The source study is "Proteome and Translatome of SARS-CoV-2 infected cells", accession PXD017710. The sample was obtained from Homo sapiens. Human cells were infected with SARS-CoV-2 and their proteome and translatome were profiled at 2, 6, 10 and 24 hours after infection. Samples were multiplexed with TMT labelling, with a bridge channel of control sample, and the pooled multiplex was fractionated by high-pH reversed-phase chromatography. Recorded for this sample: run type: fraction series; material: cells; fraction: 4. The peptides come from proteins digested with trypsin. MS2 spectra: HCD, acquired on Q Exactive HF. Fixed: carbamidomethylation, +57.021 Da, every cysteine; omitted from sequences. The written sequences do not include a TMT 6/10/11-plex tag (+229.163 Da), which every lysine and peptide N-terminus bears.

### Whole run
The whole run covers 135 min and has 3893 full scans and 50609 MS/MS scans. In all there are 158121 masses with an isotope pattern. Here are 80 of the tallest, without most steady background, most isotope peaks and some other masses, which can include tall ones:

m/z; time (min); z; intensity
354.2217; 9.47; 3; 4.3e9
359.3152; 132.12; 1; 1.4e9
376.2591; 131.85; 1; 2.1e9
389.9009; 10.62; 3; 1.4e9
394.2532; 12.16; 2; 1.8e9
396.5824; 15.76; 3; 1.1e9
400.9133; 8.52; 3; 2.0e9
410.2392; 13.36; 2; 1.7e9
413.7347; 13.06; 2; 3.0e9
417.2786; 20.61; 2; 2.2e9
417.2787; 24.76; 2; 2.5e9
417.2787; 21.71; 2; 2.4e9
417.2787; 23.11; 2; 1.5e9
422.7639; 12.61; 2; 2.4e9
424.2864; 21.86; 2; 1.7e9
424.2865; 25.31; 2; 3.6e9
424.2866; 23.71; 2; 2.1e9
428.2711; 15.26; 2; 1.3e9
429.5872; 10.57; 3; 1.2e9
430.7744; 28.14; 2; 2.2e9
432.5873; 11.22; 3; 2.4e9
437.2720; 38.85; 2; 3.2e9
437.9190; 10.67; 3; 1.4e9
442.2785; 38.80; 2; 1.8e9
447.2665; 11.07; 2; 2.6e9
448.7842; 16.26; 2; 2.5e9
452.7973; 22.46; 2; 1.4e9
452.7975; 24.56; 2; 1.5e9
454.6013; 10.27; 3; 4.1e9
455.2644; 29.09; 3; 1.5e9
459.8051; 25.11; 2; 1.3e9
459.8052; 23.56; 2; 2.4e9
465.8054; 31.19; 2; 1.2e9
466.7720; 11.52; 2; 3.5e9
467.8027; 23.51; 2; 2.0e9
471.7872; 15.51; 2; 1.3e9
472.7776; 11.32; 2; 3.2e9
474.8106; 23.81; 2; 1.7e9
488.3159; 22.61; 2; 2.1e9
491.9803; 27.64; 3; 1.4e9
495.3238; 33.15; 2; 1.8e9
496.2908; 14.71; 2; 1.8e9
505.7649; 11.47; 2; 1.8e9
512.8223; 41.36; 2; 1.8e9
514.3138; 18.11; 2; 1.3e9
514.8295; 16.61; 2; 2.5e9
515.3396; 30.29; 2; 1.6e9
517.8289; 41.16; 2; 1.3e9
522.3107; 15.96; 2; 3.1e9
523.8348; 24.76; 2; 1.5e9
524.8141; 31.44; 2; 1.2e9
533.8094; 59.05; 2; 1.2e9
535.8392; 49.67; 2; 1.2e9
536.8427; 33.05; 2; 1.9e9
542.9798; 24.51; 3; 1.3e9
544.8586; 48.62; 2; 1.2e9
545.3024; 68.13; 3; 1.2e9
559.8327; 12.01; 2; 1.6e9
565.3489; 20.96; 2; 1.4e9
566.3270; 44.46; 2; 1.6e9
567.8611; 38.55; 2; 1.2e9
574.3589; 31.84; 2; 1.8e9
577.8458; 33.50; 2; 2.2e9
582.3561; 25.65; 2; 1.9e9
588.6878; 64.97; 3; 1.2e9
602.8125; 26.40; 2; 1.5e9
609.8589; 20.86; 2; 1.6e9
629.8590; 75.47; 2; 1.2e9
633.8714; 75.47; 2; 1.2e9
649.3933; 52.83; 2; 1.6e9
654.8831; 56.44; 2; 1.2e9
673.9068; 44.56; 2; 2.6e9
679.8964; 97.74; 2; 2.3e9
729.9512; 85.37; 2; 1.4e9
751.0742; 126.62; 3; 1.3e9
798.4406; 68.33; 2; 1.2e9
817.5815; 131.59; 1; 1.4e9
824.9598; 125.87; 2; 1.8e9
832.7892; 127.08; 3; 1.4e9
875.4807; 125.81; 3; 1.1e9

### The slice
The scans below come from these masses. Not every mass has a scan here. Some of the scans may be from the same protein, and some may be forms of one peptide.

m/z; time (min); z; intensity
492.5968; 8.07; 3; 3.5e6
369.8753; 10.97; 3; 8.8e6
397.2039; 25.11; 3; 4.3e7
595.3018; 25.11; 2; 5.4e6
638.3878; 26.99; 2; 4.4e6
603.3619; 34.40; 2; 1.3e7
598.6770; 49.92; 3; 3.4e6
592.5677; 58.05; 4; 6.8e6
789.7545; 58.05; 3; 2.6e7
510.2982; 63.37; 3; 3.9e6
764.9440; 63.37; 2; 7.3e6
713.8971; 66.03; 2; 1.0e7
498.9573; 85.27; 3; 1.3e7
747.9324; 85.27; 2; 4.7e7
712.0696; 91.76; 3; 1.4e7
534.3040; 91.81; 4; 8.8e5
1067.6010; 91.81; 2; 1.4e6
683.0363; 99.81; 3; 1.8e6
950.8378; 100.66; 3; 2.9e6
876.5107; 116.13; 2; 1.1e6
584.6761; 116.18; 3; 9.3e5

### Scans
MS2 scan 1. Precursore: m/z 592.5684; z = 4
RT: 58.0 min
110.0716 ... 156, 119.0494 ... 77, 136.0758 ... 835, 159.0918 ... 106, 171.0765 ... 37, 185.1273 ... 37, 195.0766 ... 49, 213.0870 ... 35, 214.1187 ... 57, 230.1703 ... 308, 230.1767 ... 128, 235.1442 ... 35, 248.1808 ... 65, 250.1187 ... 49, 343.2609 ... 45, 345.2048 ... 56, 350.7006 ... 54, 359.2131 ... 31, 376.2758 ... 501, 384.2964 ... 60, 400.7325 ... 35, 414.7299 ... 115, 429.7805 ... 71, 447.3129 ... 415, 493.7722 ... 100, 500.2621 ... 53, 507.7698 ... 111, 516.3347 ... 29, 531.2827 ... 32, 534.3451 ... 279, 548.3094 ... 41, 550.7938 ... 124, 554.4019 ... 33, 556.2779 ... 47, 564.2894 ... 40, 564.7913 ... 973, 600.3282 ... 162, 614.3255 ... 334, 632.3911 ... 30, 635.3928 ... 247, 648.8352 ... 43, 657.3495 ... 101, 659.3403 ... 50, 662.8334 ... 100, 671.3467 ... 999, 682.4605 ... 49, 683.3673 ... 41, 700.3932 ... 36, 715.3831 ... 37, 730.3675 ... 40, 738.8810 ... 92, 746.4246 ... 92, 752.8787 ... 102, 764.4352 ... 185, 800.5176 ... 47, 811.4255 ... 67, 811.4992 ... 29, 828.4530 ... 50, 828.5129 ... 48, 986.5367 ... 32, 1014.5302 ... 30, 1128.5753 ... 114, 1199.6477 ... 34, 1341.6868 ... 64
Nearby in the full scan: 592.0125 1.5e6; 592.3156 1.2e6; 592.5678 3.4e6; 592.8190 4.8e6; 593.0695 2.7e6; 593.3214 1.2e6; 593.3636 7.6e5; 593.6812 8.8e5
What each peak is: 376.2758 -> y1 +K | 447.3129 -> y2 +A | 534.3451 -> y3 +S | 635.3928 -> y4 +T | 764.4352 -> y5 +E | 700.3932 -> b4 | 350.7006 -> b4 2+ | 828.4530 -> b5 +Q | 414.7299 -> b5 2+ | 1014.5302 -> b6 +W | 507.7698 -> b6 2+ | 1128.5753 -> b7 +N | 564.7913 -> b7 2+ | 614.3255 -> b8 2+ +V | 1341.6868 -> b9 +N | 671.3467 -> b9 2+ | 752.8787 -> b10 2+ +Y | 516.3347 -> y3-H2O | 746.4246 -> y5-H2O | 683.3673 -> b4-NH3 | 811.4255 -> b5-NH3 | 556.2779 -> b7-NH3 2+ | 662.8334 -> b9-NH3 2+ | 986.5367 -> a6 | 214.1187 -> internal NV | 136.0758 -> Imm-Y | 159.0918 -> Imm-W | 230.1703 -> whole tag
Proposed sequence: NRAEQWNVNYVETSAK
How sure: 0.99

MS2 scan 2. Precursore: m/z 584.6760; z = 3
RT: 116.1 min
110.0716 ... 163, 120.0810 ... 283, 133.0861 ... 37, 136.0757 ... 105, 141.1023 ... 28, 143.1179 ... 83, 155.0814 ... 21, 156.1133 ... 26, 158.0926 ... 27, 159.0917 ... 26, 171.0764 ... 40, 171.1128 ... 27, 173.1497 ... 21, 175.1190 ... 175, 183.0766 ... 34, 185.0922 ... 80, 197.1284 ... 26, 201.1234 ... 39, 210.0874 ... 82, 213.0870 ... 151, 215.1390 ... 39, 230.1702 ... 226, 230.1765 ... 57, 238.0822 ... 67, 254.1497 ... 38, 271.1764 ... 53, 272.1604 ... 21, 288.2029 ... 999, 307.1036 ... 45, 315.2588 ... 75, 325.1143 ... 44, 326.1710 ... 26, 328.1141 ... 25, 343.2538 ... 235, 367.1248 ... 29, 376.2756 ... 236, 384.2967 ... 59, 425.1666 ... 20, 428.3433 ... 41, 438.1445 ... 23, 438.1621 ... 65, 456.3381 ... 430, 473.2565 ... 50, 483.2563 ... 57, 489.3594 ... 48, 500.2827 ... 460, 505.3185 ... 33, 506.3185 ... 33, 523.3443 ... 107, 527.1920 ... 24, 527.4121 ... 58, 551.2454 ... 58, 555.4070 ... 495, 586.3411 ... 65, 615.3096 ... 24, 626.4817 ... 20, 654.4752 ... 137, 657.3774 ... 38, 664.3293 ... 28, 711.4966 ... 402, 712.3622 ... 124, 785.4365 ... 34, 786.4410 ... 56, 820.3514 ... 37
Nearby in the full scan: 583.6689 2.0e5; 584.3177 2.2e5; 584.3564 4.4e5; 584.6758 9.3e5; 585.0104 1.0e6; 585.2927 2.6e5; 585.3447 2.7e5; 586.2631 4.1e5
What each peak is: 175.1190 -> y1 +R | 288.2029 -> y2 +I | 500.2827 -> y4 +PD | 615.3096 -> y5 +D | 712.3622 -> y6 +P | 343.2538 -> b1 +L | 456.3381 -> b2 +L | 555.4070 -> b3 +V | 654.4752 -> b4 +V | 711.4966 -> b5 +G | 158.0926 -> y1-NH3 | 271.1764 -> y2-NH3 | 483.2563 -> y4-NH3 | 315.2588 -> a1 | 428.3433 -> a2 | 527.4121 -> a3 | 626.4817 -> a4 | 143.1179 -> internal GI-CO | 171.1128 -> internal GI | 185.0922 -> internal DP-CO | 197.1284 -> internal IT-H2O | 213.0870 -> internal DP | 215.1390 -> internal IT | 254.1497 -> internal GIT-H2O | 272.1604 -> internal GIT | 326.1710 -> internal PDI | 328.1141 -> internal DPD | 425.1666 -> internal DPDP | 230.1702 -> whole tag
Proposed sequence: LLVVGITDPDPDIR
How sure: 0.99

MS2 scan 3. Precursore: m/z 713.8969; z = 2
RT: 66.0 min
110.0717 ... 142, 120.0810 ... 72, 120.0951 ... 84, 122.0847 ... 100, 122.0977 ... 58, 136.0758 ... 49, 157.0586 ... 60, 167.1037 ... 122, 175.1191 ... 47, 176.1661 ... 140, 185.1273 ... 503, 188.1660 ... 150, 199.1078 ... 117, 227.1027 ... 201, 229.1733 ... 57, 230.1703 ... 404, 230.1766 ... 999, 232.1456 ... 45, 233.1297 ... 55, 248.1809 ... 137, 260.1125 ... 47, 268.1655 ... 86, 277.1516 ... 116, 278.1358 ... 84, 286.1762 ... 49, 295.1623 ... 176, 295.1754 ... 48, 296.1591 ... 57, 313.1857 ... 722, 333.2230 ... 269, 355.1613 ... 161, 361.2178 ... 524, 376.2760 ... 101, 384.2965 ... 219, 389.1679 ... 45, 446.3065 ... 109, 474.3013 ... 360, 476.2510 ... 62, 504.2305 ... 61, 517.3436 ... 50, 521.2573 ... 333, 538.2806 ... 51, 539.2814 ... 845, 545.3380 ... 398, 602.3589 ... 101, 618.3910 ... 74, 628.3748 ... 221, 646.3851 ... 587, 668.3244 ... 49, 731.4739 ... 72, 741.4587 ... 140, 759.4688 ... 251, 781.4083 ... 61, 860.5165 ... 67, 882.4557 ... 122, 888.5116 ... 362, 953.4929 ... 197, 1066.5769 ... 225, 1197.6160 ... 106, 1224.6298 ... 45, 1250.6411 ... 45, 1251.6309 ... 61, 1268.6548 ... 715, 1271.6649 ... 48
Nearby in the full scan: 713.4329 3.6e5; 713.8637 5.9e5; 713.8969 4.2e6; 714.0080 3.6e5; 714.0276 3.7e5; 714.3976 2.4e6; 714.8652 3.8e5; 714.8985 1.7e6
What each peak is: no ion series assigned
Proposed sequence: no reliable match

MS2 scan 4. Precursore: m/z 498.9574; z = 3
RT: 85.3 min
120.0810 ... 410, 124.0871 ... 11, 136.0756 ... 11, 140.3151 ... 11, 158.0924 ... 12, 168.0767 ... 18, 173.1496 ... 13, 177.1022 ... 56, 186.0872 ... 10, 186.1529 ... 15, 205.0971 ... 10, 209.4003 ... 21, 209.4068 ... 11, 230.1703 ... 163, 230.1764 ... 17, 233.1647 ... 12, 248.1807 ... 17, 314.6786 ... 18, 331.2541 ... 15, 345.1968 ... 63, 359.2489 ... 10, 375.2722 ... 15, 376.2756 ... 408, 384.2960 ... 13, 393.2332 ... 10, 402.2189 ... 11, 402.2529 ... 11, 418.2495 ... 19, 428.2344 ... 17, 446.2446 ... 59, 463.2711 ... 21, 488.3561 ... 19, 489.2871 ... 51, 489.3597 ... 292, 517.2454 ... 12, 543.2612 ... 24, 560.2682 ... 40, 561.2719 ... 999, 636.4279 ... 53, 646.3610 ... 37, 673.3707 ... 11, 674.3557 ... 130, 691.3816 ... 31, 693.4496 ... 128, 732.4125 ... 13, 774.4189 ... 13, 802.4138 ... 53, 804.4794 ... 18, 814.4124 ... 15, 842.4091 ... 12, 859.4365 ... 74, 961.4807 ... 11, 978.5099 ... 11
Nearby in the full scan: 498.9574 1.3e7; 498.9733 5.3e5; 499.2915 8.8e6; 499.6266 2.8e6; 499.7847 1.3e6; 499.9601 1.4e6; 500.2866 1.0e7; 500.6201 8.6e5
What each peak is: 376.2756 -> y1 +K | 489.3597 -> y2 +L | 636.4279 -> y3 +F | 693.4496 -> y4 +G | 345.1968 -> b1 +D | 446.2446 -> b2 +T | 561.2719 -> b3 +D | 674.3557 -> b4 +I | 802.4138 -> b5 +Q | 859.4365 -> b6 +G | 359.2489 -> y1-NH3 | 804.4794 -> y5-NH3 | 428.2344 -> b2-H2O | 543.2612 -> b3-H2O | 842.4091 -> b6-NH3 | 418.2495 -> a2 | 646.3610 -> a4 | 774.4189 -> a5 | 158.0924 -> internal QG-CO | 177.1022 -> internal GF-CO | 186.0872 -> internal QG | 205.0971 -> internal GF | 120.0810 -> Imm-F | 230.1703 -> whole tag
Proposed sequence: DTDIQGFLK
How sure: 0.99

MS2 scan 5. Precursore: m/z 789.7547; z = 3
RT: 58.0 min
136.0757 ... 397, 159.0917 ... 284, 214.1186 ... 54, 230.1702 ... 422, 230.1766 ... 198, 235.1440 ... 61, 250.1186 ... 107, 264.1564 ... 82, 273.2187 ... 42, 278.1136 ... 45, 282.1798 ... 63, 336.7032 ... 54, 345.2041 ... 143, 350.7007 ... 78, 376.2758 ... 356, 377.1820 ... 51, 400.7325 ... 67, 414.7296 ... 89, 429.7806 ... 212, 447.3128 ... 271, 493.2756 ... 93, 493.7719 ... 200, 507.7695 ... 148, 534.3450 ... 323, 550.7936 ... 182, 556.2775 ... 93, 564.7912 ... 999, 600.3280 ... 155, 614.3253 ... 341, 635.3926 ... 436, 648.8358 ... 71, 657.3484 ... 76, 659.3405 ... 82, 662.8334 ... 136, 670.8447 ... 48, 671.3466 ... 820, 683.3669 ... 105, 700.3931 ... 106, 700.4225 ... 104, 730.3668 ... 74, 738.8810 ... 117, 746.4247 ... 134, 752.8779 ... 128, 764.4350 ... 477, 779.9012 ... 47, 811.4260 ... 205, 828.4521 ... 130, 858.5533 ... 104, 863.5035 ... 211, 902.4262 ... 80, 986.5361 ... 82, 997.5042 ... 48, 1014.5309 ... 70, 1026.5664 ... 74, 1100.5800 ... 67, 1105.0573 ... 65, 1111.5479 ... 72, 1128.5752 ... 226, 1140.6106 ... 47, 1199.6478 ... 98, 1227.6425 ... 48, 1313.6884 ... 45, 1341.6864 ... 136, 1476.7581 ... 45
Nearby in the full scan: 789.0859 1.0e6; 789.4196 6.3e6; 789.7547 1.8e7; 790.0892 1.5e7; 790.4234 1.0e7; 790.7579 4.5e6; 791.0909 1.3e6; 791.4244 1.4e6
Same neutral mass as scan 1, at another charge and at about the same time. Recurring here: scan 1's b9, b9 2+, b10 2+, y1, y2, y3, y4 and y5.
What each peak is: 376.2758 -> y1 +K | 447.3128 -> y2 +A | 534.3450 -> y3 +S | 635.3926 -> y4 +T | 764.4350 -> y5 +E | 863.5035 -> y6 +V | 1026.5664 -> y7 +Y | 1140.6106 -> y8 +N | 700.3931 -> b4 | 350.7007 -> b4 2+ | 828.4521 -> b5 +Q | 414.7296 -> b5 2+ | 1014.5309 -> b6 +W | 507.7695 -> b6 2+ | 1128.5752 -> b7 +N | 564.7912 -> b7 2+ | 1227.6425 -> b8 +V | 614.3253 -> b8 2+ | 1341.6864 -> b9 +N | 671.3466 -> b9 2+ | 752.8779 -> b10 2+ +Y | 746.4247 -> y5-H2O | 683.3669 -> b4-NH3 | 811.4260 -> b5-NH3 | 997.5042 -> b6-NH3 | 1111.5479 -> b7-NH3 | 556.2775 -> b7-NH3 2+ | 662.8334 -> b9-NH3 2+ | 986.5361 -> a6 | 1100.5800 -> a7 | 1199.6478 -> a8 | 1313.6884 -> a9 | 214.1186 -> internal NV | 250.1186 -> internal NY-CO | 278.1136 -> internal NY | 377.1820 -> internal VNY | 136.0757 -> Imm-Y | 159.0917 -> Imm-W | 230.1702 -> whole tag
Proposed sequence: NRAEQWNVNYVETSAK
How sure: 0.99

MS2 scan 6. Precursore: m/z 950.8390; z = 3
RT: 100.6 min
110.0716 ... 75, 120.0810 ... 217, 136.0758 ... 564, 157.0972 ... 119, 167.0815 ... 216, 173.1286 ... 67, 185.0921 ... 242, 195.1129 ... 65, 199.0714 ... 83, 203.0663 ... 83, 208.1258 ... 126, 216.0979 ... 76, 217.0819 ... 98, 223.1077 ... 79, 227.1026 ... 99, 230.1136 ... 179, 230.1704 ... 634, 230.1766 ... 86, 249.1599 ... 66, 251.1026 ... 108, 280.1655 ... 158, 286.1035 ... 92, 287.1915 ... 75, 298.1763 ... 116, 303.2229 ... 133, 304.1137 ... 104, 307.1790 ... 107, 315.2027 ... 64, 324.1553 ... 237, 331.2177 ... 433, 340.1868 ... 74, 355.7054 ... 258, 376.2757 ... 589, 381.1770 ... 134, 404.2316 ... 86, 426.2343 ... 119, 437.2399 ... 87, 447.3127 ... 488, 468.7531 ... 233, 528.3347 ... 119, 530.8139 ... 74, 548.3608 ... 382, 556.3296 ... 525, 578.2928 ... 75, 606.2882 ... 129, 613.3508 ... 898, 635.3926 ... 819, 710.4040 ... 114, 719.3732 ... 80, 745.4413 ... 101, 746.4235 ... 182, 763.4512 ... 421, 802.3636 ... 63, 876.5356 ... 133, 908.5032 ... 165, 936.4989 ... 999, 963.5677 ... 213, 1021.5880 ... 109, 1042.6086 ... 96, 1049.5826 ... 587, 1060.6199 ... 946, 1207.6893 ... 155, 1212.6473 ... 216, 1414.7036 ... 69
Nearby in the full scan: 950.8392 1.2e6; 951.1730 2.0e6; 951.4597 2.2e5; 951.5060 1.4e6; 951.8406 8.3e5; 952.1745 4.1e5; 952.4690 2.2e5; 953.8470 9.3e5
What each peak is: 376.2757 -> y1 +K | 447.3127 -> y2 +A | 548.3608 -> y3 +T | 635.3926 -> y4 +S | 763.4512 -> y5 +Q | 876.5356 -> y6 +L | 963.5677 -> y7 +S | 1060.6199 -> y8 +P | 530.8139 -> y8 2+ | 1207.6893 -> y9 +F | 331.2177 -> b1 +T | 556.3296 -> b3 +PQ | 613.3508 -> b4 +G | 710.4040 -> b5 +P | 936.4989 -> b7 +PE | 1049.5826 -> b8 +I | 1212.6473 -> b9 +Y | 1414.7036 -> b11 +SD | 745.4413 -> y5-H2O | 746.4235 -> y5-NH3 | 1042.6086 -> y8-H2O | 303.2229 -> a1 | 528.3347 -> a3 | 908.5032 -> a7 | 1021.5880 -> a8 | 157.0972 -> internal PS-CO | 167.0815 -> internal PS-H2O | 185.0921 -> internal PS | 195.1129 -> internal PP | 199.0714 -> internal DT-H2O | 203.0663 -> internal SD | 216.0979 -> internal QS | 217.0819 -> internal DT | 223.1077 -> internal YS-CO | 227.1026 -> internal PE | 230.1136 -> internal TQ | 251.1026 -> internal YS | 280.1655 -> internal PSL-H2O | 286.1035 -> internal SDT-H2O | 298.1763 -> internal PSL | 304.1137 -> internal SDT | 324.1553 -> internal PPE | 340.1868 -> internal PEI | 381.1770 -> internal GPPE | 426.2343 -> internal PSLQ | 437.2399 -> internal PPEI | 606.2882 -> internal PQGPPE | 120.0810 -> Imm-F | 136.0758 -> Imm-Y | 230.1704 -> whole tag
Proposed sequence: TPQGPPEIYSDTQFPSLQSTAK
How sure: 0.99

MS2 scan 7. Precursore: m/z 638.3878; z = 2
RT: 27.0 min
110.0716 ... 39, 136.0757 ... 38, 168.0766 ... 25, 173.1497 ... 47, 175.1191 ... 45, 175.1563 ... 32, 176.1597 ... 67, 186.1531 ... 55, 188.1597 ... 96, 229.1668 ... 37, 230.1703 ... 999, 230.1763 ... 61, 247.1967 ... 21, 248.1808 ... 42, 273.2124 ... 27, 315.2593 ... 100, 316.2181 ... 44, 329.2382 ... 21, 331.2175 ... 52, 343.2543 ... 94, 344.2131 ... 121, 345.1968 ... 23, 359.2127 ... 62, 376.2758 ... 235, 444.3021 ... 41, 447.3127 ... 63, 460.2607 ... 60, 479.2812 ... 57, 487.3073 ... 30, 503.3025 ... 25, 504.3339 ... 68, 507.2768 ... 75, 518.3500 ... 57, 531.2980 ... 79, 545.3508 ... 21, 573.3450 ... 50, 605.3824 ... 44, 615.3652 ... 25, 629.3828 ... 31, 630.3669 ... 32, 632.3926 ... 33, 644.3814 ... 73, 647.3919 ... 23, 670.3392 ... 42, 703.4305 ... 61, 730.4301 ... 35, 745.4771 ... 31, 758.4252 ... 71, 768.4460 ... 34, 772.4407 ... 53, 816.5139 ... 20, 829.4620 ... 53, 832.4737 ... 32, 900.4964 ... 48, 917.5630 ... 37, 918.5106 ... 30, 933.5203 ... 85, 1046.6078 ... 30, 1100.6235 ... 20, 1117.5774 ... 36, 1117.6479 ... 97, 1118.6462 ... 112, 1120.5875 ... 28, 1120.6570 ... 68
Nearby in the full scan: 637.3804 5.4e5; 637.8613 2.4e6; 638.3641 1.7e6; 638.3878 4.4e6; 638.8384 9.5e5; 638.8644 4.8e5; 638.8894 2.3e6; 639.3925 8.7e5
What each peak is: 376.2758 -> y1 +K | 447.3127 -> y2 +A | 518.3500 -> y3 +A | 703.4305 -> y5 +GQ | 832.4737 -> y6 +E | 933.5203 -> y7 +T | 343.2543 -> b1 +I | 444.3021 -> b2 +T | 573.3450 -> b3 +E | 630.3669 -> b4 +G | 758.4252 -> b5 +Q | 829.4620 -> b6 +A | 900.4964 -> b7 +A | 315.2593 -> a1 | 545.3508 -> a3 | 730.4301 -> a5 | 629.3828 -> precursor-H2O 2+ | 230.1703 -> whole tag
Proposed sequence: ITEGQAAK
How sure: 0.99

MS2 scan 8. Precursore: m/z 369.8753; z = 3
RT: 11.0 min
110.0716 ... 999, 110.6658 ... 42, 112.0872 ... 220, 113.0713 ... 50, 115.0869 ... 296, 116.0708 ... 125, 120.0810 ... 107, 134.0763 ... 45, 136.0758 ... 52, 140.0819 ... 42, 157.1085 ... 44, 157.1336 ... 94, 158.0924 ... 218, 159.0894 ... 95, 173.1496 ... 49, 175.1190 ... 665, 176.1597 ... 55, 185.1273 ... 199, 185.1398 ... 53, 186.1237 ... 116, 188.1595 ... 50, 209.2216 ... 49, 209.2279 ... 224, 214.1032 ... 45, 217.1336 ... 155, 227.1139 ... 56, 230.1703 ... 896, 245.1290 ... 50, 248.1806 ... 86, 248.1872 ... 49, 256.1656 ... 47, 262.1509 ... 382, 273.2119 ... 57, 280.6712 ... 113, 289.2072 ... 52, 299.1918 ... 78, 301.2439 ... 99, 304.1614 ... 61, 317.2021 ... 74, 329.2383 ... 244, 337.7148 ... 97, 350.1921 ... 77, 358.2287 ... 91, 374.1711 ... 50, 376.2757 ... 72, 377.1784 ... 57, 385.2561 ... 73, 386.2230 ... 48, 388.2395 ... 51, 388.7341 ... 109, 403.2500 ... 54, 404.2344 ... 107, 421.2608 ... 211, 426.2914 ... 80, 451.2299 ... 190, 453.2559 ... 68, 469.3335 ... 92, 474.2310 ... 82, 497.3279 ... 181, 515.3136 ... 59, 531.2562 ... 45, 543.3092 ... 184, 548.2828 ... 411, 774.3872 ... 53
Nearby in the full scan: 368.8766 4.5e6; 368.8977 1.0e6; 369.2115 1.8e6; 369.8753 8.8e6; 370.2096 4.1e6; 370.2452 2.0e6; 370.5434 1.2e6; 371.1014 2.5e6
What each peak is: 175.1190 -> y1 +R | 304.1614 -> y2 +E | 451.2299 -> y3 +F | 548.2828 -> y4 +P | 317.2021 -> b1 +S | 404.2344 -> b2 +S | 280.6712 -> b3 2+ +R | 157.1085 -> y1-H2O | 158.0924 -> y1-NH3 | 531.2562 -> y4-NH3 | 774.3872 -> y6-NH3 | 386.2230 -> b2-H2O | 543.3092 -> b3-NH3 | 289.2072 -> a1 | 374.1711 -> internal PFE | 112.0872 -> Imm-R-NH3 | 120.0810 -> Imm-F | 230.1703 -> whole tag
Proposed sequence: SSRPFER
How sure: 0.99

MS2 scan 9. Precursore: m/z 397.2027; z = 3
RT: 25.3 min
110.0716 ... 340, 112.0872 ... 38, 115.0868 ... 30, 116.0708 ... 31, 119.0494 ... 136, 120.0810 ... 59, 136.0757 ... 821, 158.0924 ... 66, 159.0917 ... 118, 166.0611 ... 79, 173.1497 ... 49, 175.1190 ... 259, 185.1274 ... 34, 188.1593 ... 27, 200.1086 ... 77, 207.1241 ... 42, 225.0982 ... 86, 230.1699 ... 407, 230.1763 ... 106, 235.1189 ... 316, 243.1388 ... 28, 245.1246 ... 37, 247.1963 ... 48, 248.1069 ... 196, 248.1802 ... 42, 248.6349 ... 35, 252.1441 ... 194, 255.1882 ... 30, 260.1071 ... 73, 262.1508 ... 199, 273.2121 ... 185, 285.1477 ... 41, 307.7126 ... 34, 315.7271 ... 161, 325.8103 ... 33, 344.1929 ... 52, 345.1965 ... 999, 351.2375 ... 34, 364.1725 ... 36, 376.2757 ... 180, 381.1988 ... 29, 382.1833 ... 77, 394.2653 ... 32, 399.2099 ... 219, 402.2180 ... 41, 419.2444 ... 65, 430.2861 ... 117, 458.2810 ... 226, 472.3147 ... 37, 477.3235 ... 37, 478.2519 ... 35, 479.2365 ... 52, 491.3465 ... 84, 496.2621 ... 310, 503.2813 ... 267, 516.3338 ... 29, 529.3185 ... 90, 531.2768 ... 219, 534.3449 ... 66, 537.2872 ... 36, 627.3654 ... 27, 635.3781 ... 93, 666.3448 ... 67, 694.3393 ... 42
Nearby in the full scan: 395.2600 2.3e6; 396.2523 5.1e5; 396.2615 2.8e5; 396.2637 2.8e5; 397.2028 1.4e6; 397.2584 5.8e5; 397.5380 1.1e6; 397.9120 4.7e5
What each peak is: 175.1190 -> y1 +R | 262.1508 -> y2 +S | 399.2099 -> y3 +H | 200.1086 -> y3 2+ | 496.2621 -> y4 +P | 248.6349 -> y4 2+ | 345.1965 -> b1 +D | 531.2768 -> b2 +W | 694.3393 -> b3 +Y | 158.0924 -> y1-NH3 | 245.1246 -> y2-NH3 | 381.1988 -> y3-H2O | 382.1833 -> y3-NH3 | 478.2519 -> y4-H2O | 479.2365 -> y4-NH3 | 503.2813 -> a2 | 666.3448 -> a3 | 207.1241 -> internal PH-CO | 225.0982 -> internal HS | 235.1189 -> internal PH | 110.0716 -> Imm-H | 112.0872 -> Imm-R-NH3 | 136.0757 -> Imm-Y | 159.0917 -> Imm-W | 230.1699 -> whole tag
Proposed sequence: DWYPHSR
How sure: 0.99

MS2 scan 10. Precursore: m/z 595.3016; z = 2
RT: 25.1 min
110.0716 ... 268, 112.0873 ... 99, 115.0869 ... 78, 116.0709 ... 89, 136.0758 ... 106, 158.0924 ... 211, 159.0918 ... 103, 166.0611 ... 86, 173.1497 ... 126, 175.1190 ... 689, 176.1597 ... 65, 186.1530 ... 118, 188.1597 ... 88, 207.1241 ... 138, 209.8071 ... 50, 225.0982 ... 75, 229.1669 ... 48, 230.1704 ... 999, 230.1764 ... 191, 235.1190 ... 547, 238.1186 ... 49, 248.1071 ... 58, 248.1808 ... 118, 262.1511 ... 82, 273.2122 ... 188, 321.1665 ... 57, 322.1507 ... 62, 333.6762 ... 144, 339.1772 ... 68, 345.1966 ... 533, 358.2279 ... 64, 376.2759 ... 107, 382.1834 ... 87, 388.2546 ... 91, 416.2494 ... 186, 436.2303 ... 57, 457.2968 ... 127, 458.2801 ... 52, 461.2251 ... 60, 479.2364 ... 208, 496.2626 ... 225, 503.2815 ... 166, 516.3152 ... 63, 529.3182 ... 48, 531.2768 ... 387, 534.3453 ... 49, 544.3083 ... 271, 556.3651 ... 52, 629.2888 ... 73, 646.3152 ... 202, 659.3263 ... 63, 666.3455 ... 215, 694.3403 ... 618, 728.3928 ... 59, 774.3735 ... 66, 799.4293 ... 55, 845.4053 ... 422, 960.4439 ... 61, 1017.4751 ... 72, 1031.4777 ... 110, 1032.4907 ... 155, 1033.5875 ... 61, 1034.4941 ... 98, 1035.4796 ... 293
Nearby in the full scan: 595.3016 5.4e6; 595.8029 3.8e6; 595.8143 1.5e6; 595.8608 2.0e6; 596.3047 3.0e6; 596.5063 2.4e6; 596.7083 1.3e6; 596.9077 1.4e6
The same neutral mass as scan 9, in a different charge state and at about the same time. The peaks in common include that scan's b1, b2, b3, y1, y2 and y4.
What each peak is: 175.1190 -> y1 +R | 262.1511 -> y2 +S | 496.2626 -> y4 +PH | 659.3263 -> y5 +Y | 845.4053 -> y6 +W | 345.1966 -> b1 +D | 531.2768 -> b2 +W | 694.3403 -> b3 +Y | 158.0924 -> y1-NH3 | 382.1834 -> y3-NH3 | 479.2364 -> y4-NH3 | 503.2815 -> a2 | 666.3455 -> a3 | 207.1241 -> internal PH-CO | 225.0982 -> internal HS | 235.1190 -> internal PH | 322.1507 -> internal PHS | 110.0716 -> Imm-H | 112.0873 -> Imm-R-NH3 | 136.0758 -> Imm-Y | 159.0918 -> Imm-W | 230.1704 -> whole tag
Proposed sequence: DWYPHSR
How sure: 0.98

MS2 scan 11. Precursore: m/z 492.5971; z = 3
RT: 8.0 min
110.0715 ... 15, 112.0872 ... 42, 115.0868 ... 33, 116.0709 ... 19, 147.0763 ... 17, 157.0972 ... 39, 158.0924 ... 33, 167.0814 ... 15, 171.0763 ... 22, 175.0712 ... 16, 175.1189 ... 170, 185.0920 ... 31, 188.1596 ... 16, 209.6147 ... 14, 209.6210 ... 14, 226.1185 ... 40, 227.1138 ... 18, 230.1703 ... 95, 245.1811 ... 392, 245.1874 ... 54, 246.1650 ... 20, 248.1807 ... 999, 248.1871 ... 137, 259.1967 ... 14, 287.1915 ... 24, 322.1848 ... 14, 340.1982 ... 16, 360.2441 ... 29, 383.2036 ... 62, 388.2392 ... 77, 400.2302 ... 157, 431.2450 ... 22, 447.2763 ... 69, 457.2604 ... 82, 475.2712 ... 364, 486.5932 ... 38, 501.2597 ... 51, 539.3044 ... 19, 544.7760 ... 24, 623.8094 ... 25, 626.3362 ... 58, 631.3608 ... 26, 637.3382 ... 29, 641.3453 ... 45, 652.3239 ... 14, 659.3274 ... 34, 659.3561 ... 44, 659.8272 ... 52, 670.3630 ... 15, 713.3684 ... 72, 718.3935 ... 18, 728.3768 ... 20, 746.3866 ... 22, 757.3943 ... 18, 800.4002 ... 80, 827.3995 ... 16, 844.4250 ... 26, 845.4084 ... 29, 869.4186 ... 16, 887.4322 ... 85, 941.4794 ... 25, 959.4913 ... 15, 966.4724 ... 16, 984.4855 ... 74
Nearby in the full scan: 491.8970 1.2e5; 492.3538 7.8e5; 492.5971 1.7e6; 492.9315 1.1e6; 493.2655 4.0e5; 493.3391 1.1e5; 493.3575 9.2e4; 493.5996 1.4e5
What each peak is: 175.1189 -> y1 +R | 400.2302 -> y3 +PQ | 322.1848 -> y5 2+ +SR | 501.2597 -> y9 2+ | 544.7760 -> y10 2+ +S | 287.1915 -> b1 +G | 388.2392 -> b2 +T | 475.2712 -> b3 +S | 659.3561 -> b5 +PS | 746.3866 -> b6 +S | 158.0924 -> y1-NH3 | 383.2036 -> y3-NH3 | 539.3044 -> y4-NH3 | 626.3362 -> y5-NH3 | 713.3684 -> y6-NH3 | 800.4002 -> y7-NH3 | 887.4322 -> y8-NH3 | 984.4855 -> y9-NH3 | 457.2604 -> b3-H2O | 641.3453 -> b5-H2O | 728.3768 -> b6-H2O | 259.1967 -> a1 | 360.2441 -> a2 | 447.2763 -> a3 | 631.3608 -> a5 | 718.3935 -> a6 | 486.5932 -> precursor-H2O 3+ | 147.0763 -> internal SS-CO | 157.0972 -> internal SP-CO | 167.0814 -> internal SP-H2O | 175.0712 -> internal SS | 185.0920 -> internal SP | 226.1185 -> internal PQ | 112.0872 -> Imm-R-NH3 | 230.1703 -> whole tag
Proposed sequence: GTSPSSSSRPQR
How sure: 0.99

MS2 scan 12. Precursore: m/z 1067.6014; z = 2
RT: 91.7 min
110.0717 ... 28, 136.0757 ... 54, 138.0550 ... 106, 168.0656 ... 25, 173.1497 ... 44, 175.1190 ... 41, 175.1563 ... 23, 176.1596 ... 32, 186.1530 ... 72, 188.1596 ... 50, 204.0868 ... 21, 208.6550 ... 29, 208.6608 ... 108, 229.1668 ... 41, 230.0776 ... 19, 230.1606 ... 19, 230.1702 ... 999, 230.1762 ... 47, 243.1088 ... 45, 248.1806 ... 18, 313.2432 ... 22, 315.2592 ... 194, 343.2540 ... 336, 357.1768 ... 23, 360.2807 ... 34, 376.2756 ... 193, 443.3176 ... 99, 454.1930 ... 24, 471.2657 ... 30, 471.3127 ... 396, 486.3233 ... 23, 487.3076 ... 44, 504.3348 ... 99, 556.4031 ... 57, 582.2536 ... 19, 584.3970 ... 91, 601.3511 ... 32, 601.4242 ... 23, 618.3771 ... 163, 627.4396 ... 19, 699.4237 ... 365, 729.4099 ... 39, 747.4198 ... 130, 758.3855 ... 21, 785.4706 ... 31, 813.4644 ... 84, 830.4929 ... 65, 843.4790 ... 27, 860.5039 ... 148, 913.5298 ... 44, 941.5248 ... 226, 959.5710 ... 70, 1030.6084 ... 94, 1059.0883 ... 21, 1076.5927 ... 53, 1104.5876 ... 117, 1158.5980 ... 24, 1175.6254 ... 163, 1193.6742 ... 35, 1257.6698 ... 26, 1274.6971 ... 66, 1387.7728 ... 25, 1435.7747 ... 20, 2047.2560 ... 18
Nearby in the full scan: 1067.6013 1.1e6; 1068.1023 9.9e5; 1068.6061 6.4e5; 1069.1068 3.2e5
What each peak is: 376.2756 -> y1 +K | 504.3348 -> y2 +Q | 618.3771 -> y3 +N | 747.4198 -> y4 +E | 860.5039 -> y5 +L | 959.5710 -> y6 +V | 1030.6084 -> y7 +A | 1193.6742 -> y8 +Y | 1435.7747 -> y10 +NQ | 343.2540 -> b1 +L | 471.3127 -> b2 +Q | 584.3970 -> b3 +L | 699.4237 -> b4 +D | 813.4644 -> b5 +N | 941.5248 -> b6 +Q | 1104.5876 -> b7 +Y | 1175.6254 -> b8 +A | 1274.6971 -> b9 +V | 1387.7728 -> b10 +L | 486.3233 -> y2-H2O | 487.3076 -> y2-NH3 | 601.3511 -> y3-NH3 | 729.4099 -> y4-H2O | 843.4790 -> y5-NH3 | 1158.5980 -> b8-NH3 | 1257.6698 -> b9-NH3 | 315.2592 -> a1 | 443.3176 -> a2 | 556.4031 -> a3 | 785.4706 -> a5 | 913.5298 -> a6 | 1076.5927 -> a7 | 1059.0883 -> precursor-NH3 2+ | 230.0776 -> internal DN | 243.1088 -> internal NQ | 357.1768 -> internal QLD | 136.0757 -> Imm-Y | 230.1702 -> whole tag
Proposed sequence: LQLDNQYAVLENQK
How sure: 0.99

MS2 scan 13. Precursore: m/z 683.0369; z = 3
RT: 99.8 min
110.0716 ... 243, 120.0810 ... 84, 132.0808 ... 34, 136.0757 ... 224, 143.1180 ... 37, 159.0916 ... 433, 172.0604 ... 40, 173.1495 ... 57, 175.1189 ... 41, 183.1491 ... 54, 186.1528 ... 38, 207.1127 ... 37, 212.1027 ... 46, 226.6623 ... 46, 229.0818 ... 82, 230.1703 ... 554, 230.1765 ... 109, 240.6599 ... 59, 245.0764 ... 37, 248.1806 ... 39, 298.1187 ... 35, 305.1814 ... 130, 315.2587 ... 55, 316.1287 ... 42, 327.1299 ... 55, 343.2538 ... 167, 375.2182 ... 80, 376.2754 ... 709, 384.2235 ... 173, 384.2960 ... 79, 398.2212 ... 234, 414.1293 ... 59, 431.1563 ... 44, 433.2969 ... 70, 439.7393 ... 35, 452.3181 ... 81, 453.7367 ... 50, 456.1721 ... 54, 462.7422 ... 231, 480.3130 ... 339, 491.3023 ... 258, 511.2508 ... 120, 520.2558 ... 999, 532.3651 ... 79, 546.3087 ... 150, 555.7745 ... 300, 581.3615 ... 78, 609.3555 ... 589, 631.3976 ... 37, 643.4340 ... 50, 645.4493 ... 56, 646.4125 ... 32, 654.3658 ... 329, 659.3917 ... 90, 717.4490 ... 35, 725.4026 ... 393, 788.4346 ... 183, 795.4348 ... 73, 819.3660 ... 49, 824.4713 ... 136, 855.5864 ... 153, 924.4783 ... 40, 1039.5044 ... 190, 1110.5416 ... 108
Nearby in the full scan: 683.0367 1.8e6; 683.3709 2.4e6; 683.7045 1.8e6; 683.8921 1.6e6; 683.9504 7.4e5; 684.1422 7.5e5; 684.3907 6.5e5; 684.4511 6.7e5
What each peak is: 376.2754 -> y1 +K | 491.3023 -> y2 +D | 654.3658 -> y3 +Y | 725.4026 -> y4 +A | 824.4713 -> y5 +V | 343.2538 -> b1 +L | 480.3130 -> b2 +H | 240.6599 -> b2 2+ | 609.3555 -> b3 +E | 305.1814 -> b3 2+ | 795.4348 -> b4 +W | 398.2212 -> b4 2+ | 924.4783 -> b5 +E | 462.7422 -> b5 2+ | 1039.5044 -> b6 +D | 520.2558 -> b6 2+ | 1110.5416 -> b7 +A | 555.7745 -> b7 2+ | 453.7367 -> b5-H2O 2+ | 511.2508 -> b6-H2O 2+ | 315.2587 -> a1 | 452.3181 -> a2 | 581.3615 -> a3 | 245.0764 -> internal ED | 298.1187 -> internal EW-H2O | 316.1287 -> internal EW | 431.1563 -> internal WED | 110.0716 -> Imm-H | 136.0757 -> Imm-Y | 159.0916 -> Imm-W | 230.1703 -> whole tag
Proposed sequence: LHEWEDALVAYDK
How sure: 0.99

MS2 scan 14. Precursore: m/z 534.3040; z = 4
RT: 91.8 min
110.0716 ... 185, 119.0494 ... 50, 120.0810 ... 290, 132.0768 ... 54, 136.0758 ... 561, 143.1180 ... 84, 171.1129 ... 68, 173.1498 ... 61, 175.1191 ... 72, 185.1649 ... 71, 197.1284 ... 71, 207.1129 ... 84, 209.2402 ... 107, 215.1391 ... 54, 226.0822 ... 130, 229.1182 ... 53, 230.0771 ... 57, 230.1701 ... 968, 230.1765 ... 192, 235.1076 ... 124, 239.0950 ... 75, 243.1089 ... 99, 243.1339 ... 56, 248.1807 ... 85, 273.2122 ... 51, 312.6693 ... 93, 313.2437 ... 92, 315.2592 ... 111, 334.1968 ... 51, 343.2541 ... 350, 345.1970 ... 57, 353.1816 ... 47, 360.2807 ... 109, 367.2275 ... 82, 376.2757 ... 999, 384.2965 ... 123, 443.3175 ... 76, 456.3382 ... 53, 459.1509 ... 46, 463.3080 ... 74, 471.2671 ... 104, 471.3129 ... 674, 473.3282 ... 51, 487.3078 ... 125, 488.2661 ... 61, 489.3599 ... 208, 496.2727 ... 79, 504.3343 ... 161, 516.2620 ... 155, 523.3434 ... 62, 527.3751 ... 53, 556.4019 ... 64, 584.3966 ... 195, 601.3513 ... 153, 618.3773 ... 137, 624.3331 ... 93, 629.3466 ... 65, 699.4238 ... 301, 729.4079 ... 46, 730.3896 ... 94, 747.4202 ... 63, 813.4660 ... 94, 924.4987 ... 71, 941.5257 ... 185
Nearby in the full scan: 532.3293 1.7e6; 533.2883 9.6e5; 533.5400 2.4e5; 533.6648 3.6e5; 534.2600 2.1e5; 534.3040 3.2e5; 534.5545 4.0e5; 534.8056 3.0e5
Same neutral mass as scan 12, in a different charge state and at about the same time. The peaks in common include that scan's b3, b4, b5, b6, y1, y2, y3 and y4.
What each peak is: 376.2757 -> y1 +K | 504.3343 -> y2 +Q | 618.3773 -> y3 +N | 747.4202 -> y4 +E | 343.2541 -> b1 +L | 471.3129 -> b2 +Q | 584.3966 -> b3 +L | 699.4238 -> b4 +D | 813.4660 -> b5 +N | 941.5257 -> b6 +Q | 487.3078 -> y2-NH3 | 601.3513 -> y3-NH3 | 729.4079 -> y4-H2O | 730.3896 -> y4-NH3 | 924.4987 -> b6-NH3 | 315.2592 -> a1 | 443.3175 -> a2 | 556.4019 -> a3 | 143.1180 -> internal AV-CO | 171.1129 -> internal AV | 207.1129 -> internal YA-CO | 215.1391 -> internal LE-CO | 229.1182 -> internal LD | 230.0771 -> internal DN | 235.1076 -> internal YA | 243.1089 -> internal NQ | 243.1339 -> internal LE | 136.0758 -> Imm-Y | 230.1701 -> whole tag
Proposed sequence: LQLDNQYAVLENQK
How sure: 0.99

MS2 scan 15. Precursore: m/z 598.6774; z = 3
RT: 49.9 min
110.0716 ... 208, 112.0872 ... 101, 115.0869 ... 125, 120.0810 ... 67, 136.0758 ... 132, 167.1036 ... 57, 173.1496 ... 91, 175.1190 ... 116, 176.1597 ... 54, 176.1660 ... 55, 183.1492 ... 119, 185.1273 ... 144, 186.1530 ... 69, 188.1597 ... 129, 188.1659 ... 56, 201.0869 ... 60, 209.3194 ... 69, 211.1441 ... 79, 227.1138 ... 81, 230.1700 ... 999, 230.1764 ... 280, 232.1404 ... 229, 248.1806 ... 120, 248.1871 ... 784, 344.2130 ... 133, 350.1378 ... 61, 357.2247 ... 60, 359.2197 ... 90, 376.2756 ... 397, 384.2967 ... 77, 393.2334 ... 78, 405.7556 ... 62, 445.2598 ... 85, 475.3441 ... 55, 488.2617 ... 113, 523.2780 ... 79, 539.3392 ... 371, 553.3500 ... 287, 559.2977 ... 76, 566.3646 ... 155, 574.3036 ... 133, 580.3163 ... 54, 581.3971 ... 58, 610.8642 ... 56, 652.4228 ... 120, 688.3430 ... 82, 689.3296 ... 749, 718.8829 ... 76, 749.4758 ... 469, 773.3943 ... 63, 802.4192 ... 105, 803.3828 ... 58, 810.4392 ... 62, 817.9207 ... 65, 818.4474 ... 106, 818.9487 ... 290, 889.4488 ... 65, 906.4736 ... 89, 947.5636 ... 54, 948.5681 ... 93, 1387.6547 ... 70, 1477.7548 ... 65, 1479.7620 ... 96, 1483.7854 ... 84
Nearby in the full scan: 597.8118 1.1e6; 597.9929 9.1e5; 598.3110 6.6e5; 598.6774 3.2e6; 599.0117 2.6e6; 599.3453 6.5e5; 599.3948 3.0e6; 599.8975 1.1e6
What each peak is: 376.2756 -> y1 +K | 539.3392 -> y2 +Y | 652.4228 -> y3 +L | 749.4758 -> y4 +P | 553.3500 -> y7 2+ +LSR | 610.8642 -> y8 2+ +D | 344.2130 -> b1 +N | 445.2598 -> b2 +T | 574.3036 -> b3 +E | 689.3296 -> b4 +D | 802.4192 -> b5 +L | 889.4488 -> b6 +S | 523.2780 -> b7 2+ +R | 357.2247 -> internal LSR | 112.0872 -> Imm-R-NH3 | 136.0758 -> Imm-Y | 230.1700 -> whole tag
Proposed sequence: NTEDLSRPLYK
How sure: 0.99

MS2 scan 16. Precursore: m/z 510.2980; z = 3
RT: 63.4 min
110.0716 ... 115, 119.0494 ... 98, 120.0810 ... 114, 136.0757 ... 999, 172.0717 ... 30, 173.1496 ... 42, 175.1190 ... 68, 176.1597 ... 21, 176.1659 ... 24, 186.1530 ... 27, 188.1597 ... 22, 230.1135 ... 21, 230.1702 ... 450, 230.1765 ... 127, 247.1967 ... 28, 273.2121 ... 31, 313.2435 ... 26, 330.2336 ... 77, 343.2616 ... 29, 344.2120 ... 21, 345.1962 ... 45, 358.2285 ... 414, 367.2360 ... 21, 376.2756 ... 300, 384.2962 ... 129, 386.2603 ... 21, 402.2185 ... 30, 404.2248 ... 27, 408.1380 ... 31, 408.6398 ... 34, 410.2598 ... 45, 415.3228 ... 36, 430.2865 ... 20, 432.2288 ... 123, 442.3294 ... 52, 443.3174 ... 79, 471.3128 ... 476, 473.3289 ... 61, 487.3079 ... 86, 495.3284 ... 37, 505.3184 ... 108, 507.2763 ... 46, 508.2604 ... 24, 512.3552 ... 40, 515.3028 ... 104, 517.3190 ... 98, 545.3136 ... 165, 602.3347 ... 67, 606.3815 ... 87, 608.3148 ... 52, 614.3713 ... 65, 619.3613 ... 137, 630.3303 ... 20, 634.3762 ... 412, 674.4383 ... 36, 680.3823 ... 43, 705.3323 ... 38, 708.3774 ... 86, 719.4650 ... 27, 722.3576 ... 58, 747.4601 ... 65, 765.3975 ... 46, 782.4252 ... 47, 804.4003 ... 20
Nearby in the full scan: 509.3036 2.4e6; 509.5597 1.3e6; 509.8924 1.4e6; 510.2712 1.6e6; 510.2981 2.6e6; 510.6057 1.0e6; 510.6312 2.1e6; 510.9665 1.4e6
What each peak is: 376.2756 -> y1 +K | 505.3184 -> y2 +E | 619.3613 -> y3 +N | 782.4252 -> y4 +Y | 358.2285 -> b1 +Q | 471.3128 -> b2 +I | 634.3762 -> b3 +Y | 747.4601 -> b4 +I | 487.3079 -> y2-H2O | 602.3347 -> y3-NH3 | 765.3975 -> y4-NH3 | 330.2336 -> a1 | 443.3174 -> a2 | 606.3815 -> a3 | 719.4650 -> a4 | 136.0757 -> Imm-Y | 230.1702 -> whole tag
Proposed sequence: QIYIYNEK
How sure: 0.99

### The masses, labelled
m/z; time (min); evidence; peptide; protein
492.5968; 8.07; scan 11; GTSPSSSSRPQR; NUP93
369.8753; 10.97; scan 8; SSRPFER; GTF3C1
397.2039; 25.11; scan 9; DWYPHSR; HSPB1
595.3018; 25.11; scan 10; DWYPHSR; HSPB1
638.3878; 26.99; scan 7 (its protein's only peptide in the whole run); ITEGQAAK; TSEN34 (rests on one peptide)
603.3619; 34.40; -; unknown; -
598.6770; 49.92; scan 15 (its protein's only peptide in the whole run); NTEDLSRPLYK; GALNT4 (rests on one peptide)
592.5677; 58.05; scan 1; NRAEQWNVNYVETSAK; RALA
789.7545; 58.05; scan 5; NRAEQWNVNYVETSAK; RALA
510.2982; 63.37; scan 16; QIYIYNEK; NUP93
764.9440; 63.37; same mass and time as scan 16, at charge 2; QIYIYNEK; NUP93
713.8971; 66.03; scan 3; unknown; -
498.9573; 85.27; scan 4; DTDIQGFLK; NUP93
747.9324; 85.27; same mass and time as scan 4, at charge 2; DTDIQGFLK; NUP93
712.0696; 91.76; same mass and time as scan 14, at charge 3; LQLDNQYAVLENQK; CDV3
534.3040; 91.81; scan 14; LQLDNQYAVLENQK; CDV3
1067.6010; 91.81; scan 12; LQLDNQYAVLENQK; CDV3
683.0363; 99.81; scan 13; LHEWEDALVAYDK; MTOR
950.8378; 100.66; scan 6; TPQGPPEIYSDTQFPSLQSTAK; CDV3
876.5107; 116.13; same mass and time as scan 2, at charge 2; LLVVGITDPDPDIR; MTOR
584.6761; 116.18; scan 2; LLVVGITDPDPDIR; MTOR

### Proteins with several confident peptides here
- Scans 2 and 13: 2 peptides of Serine/threonine-protein kinase mTOR (MTOR, P42345). These scans cover residues 659-672 and 1453-1465 of its 2549 residues.
- Scans 4, 11 and 16: 3 peptides of Nuclear pore complex protein Nup93 (NUP93, Q8N1F7). These scans cover residues 95-103, 188-195 and 765-776 of its 819 residues.
- Scans 6, 12 and 14: 2 peptides of Protein CDV3 homolog (CDV3, Q9UKY7). These scans cover residues 182-203 and 238-251 of its 258 residues.